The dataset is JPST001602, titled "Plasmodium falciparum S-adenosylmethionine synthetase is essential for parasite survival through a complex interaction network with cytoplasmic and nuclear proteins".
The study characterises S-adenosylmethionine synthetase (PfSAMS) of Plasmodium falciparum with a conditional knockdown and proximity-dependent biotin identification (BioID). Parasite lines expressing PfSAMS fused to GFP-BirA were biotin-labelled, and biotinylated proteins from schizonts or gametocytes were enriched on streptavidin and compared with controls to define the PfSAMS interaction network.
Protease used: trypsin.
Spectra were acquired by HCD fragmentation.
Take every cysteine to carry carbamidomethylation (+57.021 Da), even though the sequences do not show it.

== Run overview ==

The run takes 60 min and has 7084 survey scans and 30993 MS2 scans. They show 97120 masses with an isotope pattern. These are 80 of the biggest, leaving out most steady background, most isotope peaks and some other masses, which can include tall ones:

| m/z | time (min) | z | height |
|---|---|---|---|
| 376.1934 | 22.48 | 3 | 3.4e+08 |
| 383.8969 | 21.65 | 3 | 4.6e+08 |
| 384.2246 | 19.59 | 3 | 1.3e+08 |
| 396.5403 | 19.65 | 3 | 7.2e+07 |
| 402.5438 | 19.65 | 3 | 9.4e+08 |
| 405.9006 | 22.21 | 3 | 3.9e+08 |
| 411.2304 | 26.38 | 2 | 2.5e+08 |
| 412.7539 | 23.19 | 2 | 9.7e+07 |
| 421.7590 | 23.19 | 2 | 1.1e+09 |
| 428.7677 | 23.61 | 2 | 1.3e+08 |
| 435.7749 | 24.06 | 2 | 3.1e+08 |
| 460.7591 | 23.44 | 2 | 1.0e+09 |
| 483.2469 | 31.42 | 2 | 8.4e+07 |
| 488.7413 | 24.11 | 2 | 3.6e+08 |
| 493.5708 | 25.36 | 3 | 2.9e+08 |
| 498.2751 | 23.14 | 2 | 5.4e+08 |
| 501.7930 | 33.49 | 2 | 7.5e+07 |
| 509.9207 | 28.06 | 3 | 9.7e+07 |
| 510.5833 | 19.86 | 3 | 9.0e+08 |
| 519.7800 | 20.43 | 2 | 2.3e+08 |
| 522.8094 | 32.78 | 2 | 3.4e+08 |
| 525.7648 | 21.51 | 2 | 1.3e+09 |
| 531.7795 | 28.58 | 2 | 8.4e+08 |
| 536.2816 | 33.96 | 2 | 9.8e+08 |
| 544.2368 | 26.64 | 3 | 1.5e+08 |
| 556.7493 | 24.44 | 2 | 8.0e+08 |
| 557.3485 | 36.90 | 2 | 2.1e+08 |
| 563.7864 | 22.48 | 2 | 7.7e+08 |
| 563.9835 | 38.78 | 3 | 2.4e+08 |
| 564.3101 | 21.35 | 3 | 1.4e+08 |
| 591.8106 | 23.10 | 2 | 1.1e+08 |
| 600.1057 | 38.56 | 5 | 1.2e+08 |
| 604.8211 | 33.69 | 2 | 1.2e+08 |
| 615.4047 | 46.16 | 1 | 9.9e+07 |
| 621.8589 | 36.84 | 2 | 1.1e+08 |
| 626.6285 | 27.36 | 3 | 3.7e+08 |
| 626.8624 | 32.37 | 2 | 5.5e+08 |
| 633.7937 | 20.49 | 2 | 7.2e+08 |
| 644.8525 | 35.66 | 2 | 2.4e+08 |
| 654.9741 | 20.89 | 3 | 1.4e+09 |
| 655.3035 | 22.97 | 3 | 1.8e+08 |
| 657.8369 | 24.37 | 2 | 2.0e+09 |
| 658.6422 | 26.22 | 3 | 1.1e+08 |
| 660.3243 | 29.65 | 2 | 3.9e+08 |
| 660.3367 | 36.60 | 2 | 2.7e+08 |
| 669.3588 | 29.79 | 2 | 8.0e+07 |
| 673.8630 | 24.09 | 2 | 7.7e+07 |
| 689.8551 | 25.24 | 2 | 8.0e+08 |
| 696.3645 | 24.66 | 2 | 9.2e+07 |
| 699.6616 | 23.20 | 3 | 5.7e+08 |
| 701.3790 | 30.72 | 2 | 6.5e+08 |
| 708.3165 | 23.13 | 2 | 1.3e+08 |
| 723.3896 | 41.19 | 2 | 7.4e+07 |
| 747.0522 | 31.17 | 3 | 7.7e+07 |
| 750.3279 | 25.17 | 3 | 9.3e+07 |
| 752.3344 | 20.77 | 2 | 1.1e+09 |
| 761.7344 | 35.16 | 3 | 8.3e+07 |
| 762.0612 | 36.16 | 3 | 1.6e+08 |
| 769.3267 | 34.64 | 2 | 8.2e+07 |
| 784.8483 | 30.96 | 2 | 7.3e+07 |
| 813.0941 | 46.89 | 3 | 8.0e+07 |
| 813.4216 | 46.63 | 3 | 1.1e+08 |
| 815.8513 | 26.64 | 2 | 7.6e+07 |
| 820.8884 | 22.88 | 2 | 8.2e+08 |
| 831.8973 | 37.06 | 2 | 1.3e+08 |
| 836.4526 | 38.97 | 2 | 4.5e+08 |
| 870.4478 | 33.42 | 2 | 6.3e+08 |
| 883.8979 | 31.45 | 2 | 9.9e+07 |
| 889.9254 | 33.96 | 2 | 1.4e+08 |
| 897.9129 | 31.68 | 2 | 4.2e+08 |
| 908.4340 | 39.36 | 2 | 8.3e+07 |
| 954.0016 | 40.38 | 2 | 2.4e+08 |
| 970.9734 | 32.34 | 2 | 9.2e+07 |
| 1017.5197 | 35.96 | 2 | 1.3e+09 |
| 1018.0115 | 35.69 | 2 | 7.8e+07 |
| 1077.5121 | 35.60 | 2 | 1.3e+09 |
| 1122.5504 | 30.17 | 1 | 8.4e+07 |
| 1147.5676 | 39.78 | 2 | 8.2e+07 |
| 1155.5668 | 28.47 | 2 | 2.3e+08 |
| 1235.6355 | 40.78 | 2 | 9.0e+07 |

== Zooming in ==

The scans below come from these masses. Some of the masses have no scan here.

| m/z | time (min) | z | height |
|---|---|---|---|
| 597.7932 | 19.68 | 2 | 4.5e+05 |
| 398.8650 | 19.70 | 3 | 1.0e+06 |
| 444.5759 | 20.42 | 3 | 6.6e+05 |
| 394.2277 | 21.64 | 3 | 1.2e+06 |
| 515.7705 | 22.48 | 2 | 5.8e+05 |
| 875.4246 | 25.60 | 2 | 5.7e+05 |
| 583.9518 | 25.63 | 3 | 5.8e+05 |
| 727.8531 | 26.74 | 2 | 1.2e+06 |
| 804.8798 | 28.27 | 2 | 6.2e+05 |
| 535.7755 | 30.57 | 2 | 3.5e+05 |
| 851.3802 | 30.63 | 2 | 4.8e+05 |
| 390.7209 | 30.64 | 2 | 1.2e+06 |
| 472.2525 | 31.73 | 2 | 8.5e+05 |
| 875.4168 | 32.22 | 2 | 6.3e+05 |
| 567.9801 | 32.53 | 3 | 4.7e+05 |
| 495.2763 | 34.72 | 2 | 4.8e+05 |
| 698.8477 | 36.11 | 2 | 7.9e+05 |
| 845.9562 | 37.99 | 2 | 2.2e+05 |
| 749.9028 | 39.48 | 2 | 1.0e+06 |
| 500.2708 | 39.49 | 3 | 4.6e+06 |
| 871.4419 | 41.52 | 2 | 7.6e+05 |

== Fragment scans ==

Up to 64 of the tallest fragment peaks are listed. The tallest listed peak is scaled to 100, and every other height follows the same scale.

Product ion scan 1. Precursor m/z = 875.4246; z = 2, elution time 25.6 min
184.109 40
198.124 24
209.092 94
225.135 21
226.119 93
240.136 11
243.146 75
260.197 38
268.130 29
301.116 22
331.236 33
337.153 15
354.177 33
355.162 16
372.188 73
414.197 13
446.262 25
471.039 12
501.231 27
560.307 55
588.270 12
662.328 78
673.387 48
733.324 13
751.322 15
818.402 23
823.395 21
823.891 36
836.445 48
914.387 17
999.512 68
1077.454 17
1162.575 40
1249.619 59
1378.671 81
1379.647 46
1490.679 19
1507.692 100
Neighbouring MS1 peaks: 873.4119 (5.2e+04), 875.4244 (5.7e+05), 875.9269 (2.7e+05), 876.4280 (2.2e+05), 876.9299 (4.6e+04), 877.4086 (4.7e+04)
Ions assigned: 260.197 is y2 +IK, 331.236 is y3 +A, 446.262 is y4 +D, 560.307 is y5 +N, 673.387 is y6 +I, 836.445 is y7 +Y, 999.512 is y8 +Y, 1162.575 is y9 +Y, 1249.619 is y10 +S, 1378.671 is y11 +E, 1507.692 is y12 +E, 818.402 is y13^2+ +K, 243.146 is b2 +NK, 372.188 is b3 +E, 501.231 is b4 +E, 588.270 is b5 +S, 751.322 is b6 +Y, 914.387 is b7 +Y, 1077.454 is b8 +Y, 1490.679 is y12-17, 225.135 is b2-18, 226.119 is b2-17, 354.177 is b3-18, 355.162 is b3-17, 733.324 is b6-18, 301.116 is internal NDA, 414.197 is internal INDA
Top candidate: NKEESYYYINDAIK
Conf.: 0.99

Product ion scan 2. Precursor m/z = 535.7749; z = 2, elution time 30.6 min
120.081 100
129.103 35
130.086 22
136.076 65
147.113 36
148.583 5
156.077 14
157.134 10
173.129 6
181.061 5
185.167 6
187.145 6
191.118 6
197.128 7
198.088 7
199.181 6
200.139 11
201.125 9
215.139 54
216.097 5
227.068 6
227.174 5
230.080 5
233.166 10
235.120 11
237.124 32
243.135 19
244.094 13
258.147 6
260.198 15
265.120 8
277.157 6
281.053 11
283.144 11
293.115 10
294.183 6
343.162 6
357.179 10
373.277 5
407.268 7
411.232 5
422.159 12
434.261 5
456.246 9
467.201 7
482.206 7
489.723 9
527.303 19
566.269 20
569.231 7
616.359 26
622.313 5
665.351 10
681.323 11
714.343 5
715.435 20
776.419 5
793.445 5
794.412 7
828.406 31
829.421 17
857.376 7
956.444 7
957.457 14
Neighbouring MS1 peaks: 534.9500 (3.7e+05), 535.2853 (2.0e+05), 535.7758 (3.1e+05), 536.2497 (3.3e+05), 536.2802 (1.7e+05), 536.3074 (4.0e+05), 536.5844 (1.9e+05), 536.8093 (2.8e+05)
Ions assigned: 147.113 is y1 +K, 260.198 is y2 +L, 407.268 is y3 +F, 665.351 is y5 +EE, 828.406 is y6 +Y, 957.457 is y7 +E, 243.135 is b2 +LE, 129.103 is y1-18, 130.086 is y1-17, 215.139 is a2, 265.120 is internal EY-28, 293.115 is internal EY, 422.159 is internal EYE, 120.081 is imm F, 136.076 is imm Y
Top candidate: LEYEEFLK
Conf.: 0.99

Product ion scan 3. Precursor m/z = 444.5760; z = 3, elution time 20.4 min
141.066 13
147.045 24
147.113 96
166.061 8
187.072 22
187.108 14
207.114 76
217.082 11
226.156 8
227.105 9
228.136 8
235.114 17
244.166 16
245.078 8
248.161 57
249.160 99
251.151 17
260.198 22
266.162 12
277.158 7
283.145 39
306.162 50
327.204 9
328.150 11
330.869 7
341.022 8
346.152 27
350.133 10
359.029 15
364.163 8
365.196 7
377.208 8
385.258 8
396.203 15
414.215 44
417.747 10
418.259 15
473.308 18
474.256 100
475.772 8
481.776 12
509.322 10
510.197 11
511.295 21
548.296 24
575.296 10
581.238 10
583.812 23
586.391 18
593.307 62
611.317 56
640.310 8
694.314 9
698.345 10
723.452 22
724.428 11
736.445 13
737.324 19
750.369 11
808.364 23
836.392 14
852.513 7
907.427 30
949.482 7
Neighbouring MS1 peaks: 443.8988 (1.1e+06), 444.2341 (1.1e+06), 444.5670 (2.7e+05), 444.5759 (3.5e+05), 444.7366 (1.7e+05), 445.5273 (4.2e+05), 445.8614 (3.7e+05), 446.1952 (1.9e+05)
Ions assigned: 147.113 is y1 +K, 244.166 is y2 +P, 509.322 is y4 +HK, 736.445 is y6 +NI, 418.259 is y7^2+ +V, 475.772 is y8^2+ +D, 511.295 is y9^2+ +A, 593.307 is b10^2+, 226.156 is y2-18, 583.812 is y10-18^2+, 364.163 is b3-18, 283.145 is a2, 327.204 is internal VNI, 350.133 is internal YAD, 365.196 is internal NIH
Top candidate: FYADVNIHKPK
Conf.: 0.99

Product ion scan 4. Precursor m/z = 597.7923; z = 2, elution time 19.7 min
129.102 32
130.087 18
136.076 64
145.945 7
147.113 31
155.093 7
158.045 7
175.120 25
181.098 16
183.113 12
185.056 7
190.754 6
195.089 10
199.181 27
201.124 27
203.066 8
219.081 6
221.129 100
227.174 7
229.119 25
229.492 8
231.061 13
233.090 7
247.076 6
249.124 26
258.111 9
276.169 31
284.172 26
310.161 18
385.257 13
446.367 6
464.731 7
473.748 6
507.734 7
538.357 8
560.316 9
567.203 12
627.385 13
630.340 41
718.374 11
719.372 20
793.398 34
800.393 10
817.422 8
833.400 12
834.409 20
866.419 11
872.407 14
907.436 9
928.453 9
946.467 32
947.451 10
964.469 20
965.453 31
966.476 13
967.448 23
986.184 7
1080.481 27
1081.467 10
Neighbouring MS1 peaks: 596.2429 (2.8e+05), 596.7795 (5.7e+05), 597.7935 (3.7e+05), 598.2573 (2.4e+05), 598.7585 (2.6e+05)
Ions assigned: 147.113 is y1 +K, 284.172 is y2 +H, 560.316 is y4 +YI, 817.422 is y6 +QE, 946.467 is y7 +E, 249.124 is b2 +TF, 129.102 is y1-18, 130.087 is y1-17, 800.393 is y6-17, 928.453 is y7-18, 464.731 is y7-18^2+, 221.129 is a2, 136.076 is imm Y
Top candidate: TFEQEYIHK
Conf.: 0.98

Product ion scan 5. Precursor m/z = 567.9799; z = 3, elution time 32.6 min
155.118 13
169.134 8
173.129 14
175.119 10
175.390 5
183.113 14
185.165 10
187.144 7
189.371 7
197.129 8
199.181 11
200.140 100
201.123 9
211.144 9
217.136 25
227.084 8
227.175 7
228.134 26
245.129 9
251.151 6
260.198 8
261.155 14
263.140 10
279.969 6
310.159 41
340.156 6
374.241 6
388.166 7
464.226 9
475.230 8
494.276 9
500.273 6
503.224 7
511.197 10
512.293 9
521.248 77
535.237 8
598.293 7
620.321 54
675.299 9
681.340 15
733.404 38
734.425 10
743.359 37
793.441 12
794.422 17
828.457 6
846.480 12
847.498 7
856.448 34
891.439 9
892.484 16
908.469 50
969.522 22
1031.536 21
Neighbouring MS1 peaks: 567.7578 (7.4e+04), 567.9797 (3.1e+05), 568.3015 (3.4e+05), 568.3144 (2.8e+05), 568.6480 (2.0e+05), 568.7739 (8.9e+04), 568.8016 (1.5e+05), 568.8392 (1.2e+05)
Ions assigned: 175.119 is y1 +R, 464.226 is y4 +GMT, 521.248 is y5 +G, 620.321 is y6 +V, 733.404 is y7 +L, 846.480 is y8 +I, 500.273 is b4, 743.359 is b6 +NE, 856.448 is b7 +I, 969.522 is b8 +I
Top candidate: KEEINEIILVGGMTR
Conf.: 0.99

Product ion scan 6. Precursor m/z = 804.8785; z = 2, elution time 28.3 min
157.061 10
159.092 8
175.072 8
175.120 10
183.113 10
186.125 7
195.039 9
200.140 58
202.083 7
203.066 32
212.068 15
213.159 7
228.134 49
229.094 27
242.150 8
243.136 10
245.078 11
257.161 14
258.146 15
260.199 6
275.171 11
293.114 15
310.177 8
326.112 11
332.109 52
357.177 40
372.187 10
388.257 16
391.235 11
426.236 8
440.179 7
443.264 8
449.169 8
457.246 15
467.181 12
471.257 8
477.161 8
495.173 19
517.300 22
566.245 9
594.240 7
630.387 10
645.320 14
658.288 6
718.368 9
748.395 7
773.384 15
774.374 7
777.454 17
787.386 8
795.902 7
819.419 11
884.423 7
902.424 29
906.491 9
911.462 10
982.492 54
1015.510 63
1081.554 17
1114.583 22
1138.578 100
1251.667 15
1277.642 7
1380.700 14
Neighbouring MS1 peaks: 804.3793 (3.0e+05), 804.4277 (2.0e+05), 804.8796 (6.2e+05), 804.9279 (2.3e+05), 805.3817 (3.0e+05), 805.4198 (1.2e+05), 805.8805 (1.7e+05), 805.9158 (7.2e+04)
Ions assigned: 310.177 is y2 +YK, 457.246 is y3 +F, 645.320 is y5 +ST, 773.384 is y6 +Q, 902.424 is y7 +E, 1015.510 is y8 +I, 1114.583 is y9 +V, 1277.642 is y10 +Y, 203.066 is b2 +SD, 332.109 is b3 +E, 495.173 is b4 +Y, 594.240 is b5 +V, 884.423 is y7-18, 477.161 is b4-18, 175.072 is a2, 467.181 is a4, 566.245 is a5
Top candidate: SDEYVIEQSTFYK
Conf.: 0.99
Looks chimeric with: NIEIGVAYDNKPFK, 2+, precursor 804.43. Ions: 228.134 is b2, 357.177 is b3, 391.235 is y3, 748.395 is y6, 911.462 is y7, 1251.667 is y11

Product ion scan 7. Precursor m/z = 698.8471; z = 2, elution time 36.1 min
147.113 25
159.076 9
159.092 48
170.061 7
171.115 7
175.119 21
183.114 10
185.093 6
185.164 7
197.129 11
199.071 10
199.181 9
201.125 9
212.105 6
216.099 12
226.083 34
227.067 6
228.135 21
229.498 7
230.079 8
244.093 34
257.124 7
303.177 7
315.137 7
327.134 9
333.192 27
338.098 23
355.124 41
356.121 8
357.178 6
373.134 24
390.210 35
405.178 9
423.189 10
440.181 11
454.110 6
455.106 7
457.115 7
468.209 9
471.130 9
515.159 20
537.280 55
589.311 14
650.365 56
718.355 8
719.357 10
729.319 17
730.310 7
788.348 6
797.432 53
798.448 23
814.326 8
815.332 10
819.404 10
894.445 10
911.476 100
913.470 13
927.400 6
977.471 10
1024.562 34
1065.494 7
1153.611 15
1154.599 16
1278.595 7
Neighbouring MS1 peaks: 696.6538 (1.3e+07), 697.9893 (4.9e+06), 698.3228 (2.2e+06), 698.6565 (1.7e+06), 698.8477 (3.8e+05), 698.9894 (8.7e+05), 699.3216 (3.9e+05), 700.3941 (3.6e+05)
Ions assigned: 175.119 is y1 +R, 303.177 is y2 +Q, 390.210 is y3 +S, 537.280 is y4 +F, 650.365 is y5 +L, 797.432 is y6 +F, 911.476 is y7 +N, 1024.562 is y8 +L, 1153.611 is y9 +E, 244.093 is b2 +EN, 373.134 is b3 +E, 894.445 is y7-17, 226.083 is b2-18, 227.067 is b2-17, 355.124 is b3-18, 468.209 is b4-18, 729.319 is b6-18, 730.310 is b6-17, 216.099 is a2, 228.135 is internal LN, 357.178 is internal NEL
Top candidate: ENELNFLFSQR
Conf.: 0.99

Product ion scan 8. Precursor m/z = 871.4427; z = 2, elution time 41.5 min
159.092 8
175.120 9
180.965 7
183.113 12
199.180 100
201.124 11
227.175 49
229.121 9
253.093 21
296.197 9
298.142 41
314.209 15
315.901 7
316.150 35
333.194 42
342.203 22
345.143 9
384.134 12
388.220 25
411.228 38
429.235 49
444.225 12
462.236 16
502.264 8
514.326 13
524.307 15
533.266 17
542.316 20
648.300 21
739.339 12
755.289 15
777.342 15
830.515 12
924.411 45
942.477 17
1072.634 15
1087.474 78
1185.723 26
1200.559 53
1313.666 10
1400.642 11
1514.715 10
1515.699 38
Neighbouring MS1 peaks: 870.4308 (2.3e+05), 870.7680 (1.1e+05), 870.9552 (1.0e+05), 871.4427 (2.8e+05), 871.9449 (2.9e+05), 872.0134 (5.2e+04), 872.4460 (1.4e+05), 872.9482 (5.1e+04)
Ions assigned: 333.194 is y2 +WK, 462.236 is y3 +E, 648.300 is y5 +DA, 777.342 is y6 +E, 924.411 is y7 +F, 1087.474 is y8 +Y, 1200.559 is y9 +I, 1515.699 is y12 +DSL, 227.175 is b2 +LI, 342.203 is b3 +D, 429.235 is b4 +S, 542.316 is b5 +L, 444.225 is y3-18, 411.228 is b4-18, 524.307 is b5-18, 199.180 is a2, 314.209 is a3, 514.326 is a5, 183.113 is internal SL-18, 201.124 is internal SL, 229.121 is internal ID, 298.142 is internal IDS-18, 316.150 is internal IDS, 159.092 is imm W
Top candidate: LIDSLIYFEDAEWK
Conf.: 0.99

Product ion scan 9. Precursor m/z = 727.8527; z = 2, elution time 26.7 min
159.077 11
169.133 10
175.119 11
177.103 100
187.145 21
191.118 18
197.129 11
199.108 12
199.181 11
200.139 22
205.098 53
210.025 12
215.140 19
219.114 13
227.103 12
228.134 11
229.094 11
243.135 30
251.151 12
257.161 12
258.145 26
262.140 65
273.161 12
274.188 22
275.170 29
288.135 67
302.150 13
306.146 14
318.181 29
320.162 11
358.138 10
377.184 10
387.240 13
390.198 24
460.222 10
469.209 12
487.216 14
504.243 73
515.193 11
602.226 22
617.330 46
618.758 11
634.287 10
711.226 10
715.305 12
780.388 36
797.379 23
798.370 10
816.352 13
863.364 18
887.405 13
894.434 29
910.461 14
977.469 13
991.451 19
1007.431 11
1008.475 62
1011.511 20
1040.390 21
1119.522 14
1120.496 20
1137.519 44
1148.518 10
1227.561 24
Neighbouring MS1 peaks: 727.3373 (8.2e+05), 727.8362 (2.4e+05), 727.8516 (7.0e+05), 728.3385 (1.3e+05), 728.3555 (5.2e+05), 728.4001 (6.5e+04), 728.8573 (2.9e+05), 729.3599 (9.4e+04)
Ions assigned: 275.170 is y2 +QK, 390.198 is y3 +D, 504.243 is y4 +N, 617.330 is y5 +I, 780.388 is y6 +Y, 894.434 is y7 +N, 1008.475 is y8 +N, 1137.519 is y9 +E, 205.098 is b2 +GF, 318.181 is b3 +L, 257.161 is y2-18, 258.145 is y2-17, 487.216 is y4-17, 991.451 is y8-17, 1119.522 is y9-18, 1120.496 is y9-17, 177.103 is a2, 200.139 is internal IN-28, 215.140 is internal LE-28, 228.134 is internal IN, 229.094 is internal NN, 243.135 is internal LE, 358.138 is internal ENN
Top candidate: GFLENNYINDQK
Conf.: 0.99

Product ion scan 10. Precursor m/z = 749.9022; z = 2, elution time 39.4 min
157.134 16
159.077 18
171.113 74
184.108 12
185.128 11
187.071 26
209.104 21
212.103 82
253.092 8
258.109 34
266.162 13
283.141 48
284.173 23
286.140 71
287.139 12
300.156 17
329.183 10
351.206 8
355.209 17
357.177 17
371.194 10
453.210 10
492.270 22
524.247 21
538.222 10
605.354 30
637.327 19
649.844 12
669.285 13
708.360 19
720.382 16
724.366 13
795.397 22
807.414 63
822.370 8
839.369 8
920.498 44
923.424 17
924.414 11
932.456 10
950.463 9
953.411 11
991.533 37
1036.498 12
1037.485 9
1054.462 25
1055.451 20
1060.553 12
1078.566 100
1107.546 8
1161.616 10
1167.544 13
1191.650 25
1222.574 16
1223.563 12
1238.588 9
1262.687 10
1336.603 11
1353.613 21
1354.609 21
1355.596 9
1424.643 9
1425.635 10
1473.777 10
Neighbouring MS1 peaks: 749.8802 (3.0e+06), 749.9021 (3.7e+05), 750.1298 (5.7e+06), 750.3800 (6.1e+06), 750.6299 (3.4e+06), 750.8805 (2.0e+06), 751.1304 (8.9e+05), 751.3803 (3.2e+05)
Ions assigned: 1161.616 is y11, 649.844 is y12^2+ +H, 453.210 is b4, 524.247 is b5 +A, 637.327 is b6 +L, 708.360 is b7 +A
Top candidate: SLHDALAVLAETMK
Conf.: 0.90
Looks chimeric with: VADALTNAVAHVDDMPNALSALSDLHAHK, 4+, precursor 749.88. Ions: 171.113 is b2, 284.173 is y2, 286.140 is b3, 355.209 is y3, 357.177 is b4, 492.270 is y4, 605.354 is y5, 720.382 is y6, 807.414 is y7, 920.498 is y8, 991.533 is y9, 1078.566 is y10, 1191.650 is y11, 1262.687 is y12, 1473.777 is y14

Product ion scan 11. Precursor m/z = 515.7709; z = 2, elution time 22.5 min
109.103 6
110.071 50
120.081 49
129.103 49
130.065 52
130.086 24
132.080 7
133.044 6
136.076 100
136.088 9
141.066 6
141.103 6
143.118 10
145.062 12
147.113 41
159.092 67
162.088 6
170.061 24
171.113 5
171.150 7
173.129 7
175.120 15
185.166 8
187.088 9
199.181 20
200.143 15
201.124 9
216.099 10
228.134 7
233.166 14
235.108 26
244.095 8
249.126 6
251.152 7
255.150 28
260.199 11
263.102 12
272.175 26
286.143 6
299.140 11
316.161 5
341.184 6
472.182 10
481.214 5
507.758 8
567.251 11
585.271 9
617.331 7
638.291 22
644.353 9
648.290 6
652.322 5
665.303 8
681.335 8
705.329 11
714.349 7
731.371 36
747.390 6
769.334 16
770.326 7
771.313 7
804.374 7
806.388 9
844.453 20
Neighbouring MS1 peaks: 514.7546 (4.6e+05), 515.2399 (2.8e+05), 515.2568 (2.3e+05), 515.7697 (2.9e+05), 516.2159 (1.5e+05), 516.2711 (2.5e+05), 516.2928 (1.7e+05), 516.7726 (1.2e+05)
Ions assigned: 147.113 is y1 +K, 260.199 is y2 +I, 617.331 is y5 +ENN, 731.371 is y6 +N, 844.453 is y7 +L, 129.103 is y1-18, 130.086 is y1-17, 714.349 is y6-17, 272.175 is a2, 472.182 is internal NENN, 159.092 is imm W
Top candidate: WLNENNIK
Conf.: 0.98

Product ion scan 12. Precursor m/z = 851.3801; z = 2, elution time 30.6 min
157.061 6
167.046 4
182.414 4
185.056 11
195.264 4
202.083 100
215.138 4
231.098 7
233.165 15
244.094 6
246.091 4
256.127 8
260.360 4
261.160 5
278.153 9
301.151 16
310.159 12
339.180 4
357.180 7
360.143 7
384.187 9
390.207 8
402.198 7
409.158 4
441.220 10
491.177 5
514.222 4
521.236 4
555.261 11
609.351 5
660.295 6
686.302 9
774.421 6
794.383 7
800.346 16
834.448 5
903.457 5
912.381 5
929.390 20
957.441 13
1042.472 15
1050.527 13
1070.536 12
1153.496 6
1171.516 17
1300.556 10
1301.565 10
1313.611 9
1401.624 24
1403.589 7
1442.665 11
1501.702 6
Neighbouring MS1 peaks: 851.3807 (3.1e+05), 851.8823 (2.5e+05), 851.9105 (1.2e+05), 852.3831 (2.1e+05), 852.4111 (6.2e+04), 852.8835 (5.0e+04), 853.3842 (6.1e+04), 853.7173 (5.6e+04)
Ions assigned: 278.153 is y2 +MK, 441.220 is y3 +Y, 555.261 is y4 +N, 686.302 is y5 +M, 800.346 is y6 +N, 929.390 is y7 +E, 1042.472 is y8 +L, 1171.516 is y9 +E, 1300.556 is y10 +E, 202.083 is b2 +SN, 301.151 is b3 +V, 402.198 is b4 +T, 1153.496 is y9-18, 185.056 is b2-17, 384.187 is b4-18, 514.222 is b5-17, 231.098 is internal TE, 244.094 is internal EN, 246.091 is internal NM, 357.180 is internal LEN, 360.143 is internal TEE, 409.158 is internal MNY, 1301.565 is y10 M+1
Top candidate: SNVTEELENMNYMK
Conf.: 0.99

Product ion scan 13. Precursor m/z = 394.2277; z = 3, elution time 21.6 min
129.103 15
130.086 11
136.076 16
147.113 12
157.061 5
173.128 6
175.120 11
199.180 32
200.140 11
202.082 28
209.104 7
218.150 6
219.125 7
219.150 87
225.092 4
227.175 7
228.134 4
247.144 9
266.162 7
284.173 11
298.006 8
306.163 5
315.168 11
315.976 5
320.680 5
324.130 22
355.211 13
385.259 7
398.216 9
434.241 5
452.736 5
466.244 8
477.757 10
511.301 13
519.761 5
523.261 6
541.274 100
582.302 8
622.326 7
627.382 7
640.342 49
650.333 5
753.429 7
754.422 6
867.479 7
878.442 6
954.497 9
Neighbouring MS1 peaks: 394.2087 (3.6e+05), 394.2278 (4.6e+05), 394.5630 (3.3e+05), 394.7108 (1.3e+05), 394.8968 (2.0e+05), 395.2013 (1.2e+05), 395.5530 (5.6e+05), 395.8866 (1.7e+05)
Ions assigned: 147.113 is y1 +K, 284.173 is y2 +H, 398.216 is y3 +N, 511.301 is y4 +L, 640.342 is y5 +E, 320.680 is y5^2+, 753.429 is y6 +I, 867.479 is y7 +N, 434.241 is y7^2+, 954.497 is y8 +S, 477.757 is y8^2+, 227.175 is b2 +II, 129.103 is y1-18, 130.086 is y1-17, 266.162 is y2-18, 622.326 is y5-18, 199.180 is a2, 315.168 is internal ISN
Top candidate: IISNIELNHK
Conf.: 0.99

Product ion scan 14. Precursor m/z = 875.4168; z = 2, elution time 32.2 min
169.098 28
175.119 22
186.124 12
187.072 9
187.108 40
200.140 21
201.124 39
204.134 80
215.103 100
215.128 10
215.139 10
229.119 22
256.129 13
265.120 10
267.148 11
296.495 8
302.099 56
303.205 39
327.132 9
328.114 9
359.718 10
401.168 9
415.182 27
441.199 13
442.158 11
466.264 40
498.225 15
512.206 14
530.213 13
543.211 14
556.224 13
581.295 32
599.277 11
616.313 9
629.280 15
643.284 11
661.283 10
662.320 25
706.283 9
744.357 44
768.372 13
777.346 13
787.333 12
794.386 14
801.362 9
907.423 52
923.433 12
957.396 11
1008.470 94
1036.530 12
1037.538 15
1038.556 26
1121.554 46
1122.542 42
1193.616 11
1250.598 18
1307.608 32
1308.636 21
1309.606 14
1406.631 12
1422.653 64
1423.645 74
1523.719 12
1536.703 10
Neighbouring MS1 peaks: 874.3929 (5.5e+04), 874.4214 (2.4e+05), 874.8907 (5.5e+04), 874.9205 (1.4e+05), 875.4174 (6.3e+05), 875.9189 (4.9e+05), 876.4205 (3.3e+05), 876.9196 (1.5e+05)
Ions assigned: 204.134 is y2 +GK, 303.205 is y3 +V, 466.264 is y4 +Y, 581.295 is y5 +D, 744.357 is y6 +Y, 907.423 is y7 +Y, 1008.470 is y8 +T, 1121.554 is y9 +L, 1250.598 is y10 +E, 1307.608 is y11 +G, 1422.653 is y12 +N[+0.9840], 768.372 is y13^2+ +L, 215.103 is b2 +VD, 629.280 is b6, 186.124 is y2-18, 187.108 is a2, 187.072 is internal GE, 201.124 is internal DL-28, 215.139 is internal LT, 229.119 is internal DL, 265.120 is internal TY, 302.099 is internal N[+0.9840]GE, 327.132 is internal YY, 401.168 is internal DLN[+0.9840]G, 415.182 is internal LN[+0.9840]GE, 543.211 is internal TYYD, 1423.645 is y12 M+1
Top candidate: VDLN[+0.9840]GELTYYDYVGK
Conf.: 0.99

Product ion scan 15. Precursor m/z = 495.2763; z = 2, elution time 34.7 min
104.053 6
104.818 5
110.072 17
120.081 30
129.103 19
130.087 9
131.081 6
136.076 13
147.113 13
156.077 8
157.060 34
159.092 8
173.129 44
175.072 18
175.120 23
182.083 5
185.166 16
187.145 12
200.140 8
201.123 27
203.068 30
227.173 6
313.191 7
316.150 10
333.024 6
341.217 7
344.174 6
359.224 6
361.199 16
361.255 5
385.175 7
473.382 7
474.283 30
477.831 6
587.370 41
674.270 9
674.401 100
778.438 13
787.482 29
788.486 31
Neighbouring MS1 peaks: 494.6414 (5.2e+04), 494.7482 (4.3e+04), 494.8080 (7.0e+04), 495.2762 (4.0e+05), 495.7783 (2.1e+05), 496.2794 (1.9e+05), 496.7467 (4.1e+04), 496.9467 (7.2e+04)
Ions assigned: 175.120 is y1 +R, 361.199 is y2 +W, 474.283 is y3 +L, 587.370 is y4 +L, 674.401 is y5 +S, 787.482 is y6 +L, 203.068 is b2 +SD, 316.150 is b3 +L, 344.174 is y2-17, 385.175 is b4-18, 175.072 is a2, 173.129 is internal LS-28, 201.123 is internal LS, 159.092 is imm W
Top candidate: SDLSLLWR
Conf.: 0.99

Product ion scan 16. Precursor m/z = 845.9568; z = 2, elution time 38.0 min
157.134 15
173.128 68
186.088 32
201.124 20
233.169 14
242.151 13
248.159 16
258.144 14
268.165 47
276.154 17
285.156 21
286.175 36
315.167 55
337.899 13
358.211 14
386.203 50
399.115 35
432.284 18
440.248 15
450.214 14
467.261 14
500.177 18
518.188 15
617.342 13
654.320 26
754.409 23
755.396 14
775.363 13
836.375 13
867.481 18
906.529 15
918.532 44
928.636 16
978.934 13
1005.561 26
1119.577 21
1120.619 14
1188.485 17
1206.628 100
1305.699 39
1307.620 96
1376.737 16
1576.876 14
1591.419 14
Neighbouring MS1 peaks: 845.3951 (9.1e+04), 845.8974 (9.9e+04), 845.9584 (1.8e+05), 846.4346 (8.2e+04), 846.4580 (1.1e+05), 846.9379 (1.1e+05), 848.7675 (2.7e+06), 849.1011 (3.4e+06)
Ions assigned: 248.159 is y2 +TK, 432.284 is y4 +AL, 918.532 is y8, 1005.561 is y9 +S, 1206.628 is y11 +SN, 1305.699 is y12 +V, 1376.737 is y13 +A, 201.124 is b2 +SI, 315.167 is b3 +N, 386.203 is b4 +A, 467.261 is b5-18, 173.128 is a2, 358.211 is a4, 186.088 is internal NA, 258.144 is internal AVS, 268.165 is internal ALT-18, 285.156 is internal NAV, 286.175 is internal ALT
Top candidate: SINAVSNSPFLEALTK
Conf.: 0.99

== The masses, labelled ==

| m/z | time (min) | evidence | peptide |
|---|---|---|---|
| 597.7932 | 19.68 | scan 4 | TFEQEYIHK |
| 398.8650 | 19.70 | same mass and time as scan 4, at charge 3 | TFEQEYIHK |
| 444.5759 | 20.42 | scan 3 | FYADVNIHKPK |
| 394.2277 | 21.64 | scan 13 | IISNIELNHK |
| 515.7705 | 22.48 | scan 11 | WLNENNIK |
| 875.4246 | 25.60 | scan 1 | NKEESYYYINDAIK |
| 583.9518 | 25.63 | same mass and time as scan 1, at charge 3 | NKEESYYYINDAIK |
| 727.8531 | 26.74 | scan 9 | GFLENNYINDQK |
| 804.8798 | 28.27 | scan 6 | SDEYVIEQSTFYK |
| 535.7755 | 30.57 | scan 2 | LEYEEFLK |
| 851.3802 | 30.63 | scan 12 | SNVTEELENMNYMK |
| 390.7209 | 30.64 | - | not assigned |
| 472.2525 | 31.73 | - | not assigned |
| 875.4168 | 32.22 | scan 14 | VDLN[+0.9840]GELTYYDYVGK |
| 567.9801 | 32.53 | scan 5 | KEEINEIILVGGMTR |
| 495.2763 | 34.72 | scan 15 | SDLSLLWR |
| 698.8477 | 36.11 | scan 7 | ENELNFLFSQR |
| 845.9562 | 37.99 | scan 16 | SINAVSNSPFLEALTK |
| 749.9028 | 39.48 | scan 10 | SLHDALAVLAETMK |
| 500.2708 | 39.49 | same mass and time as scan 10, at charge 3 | SLHDALAVLAETMK |
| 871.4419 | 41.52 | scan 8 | LIDSLIYFEDAEWK |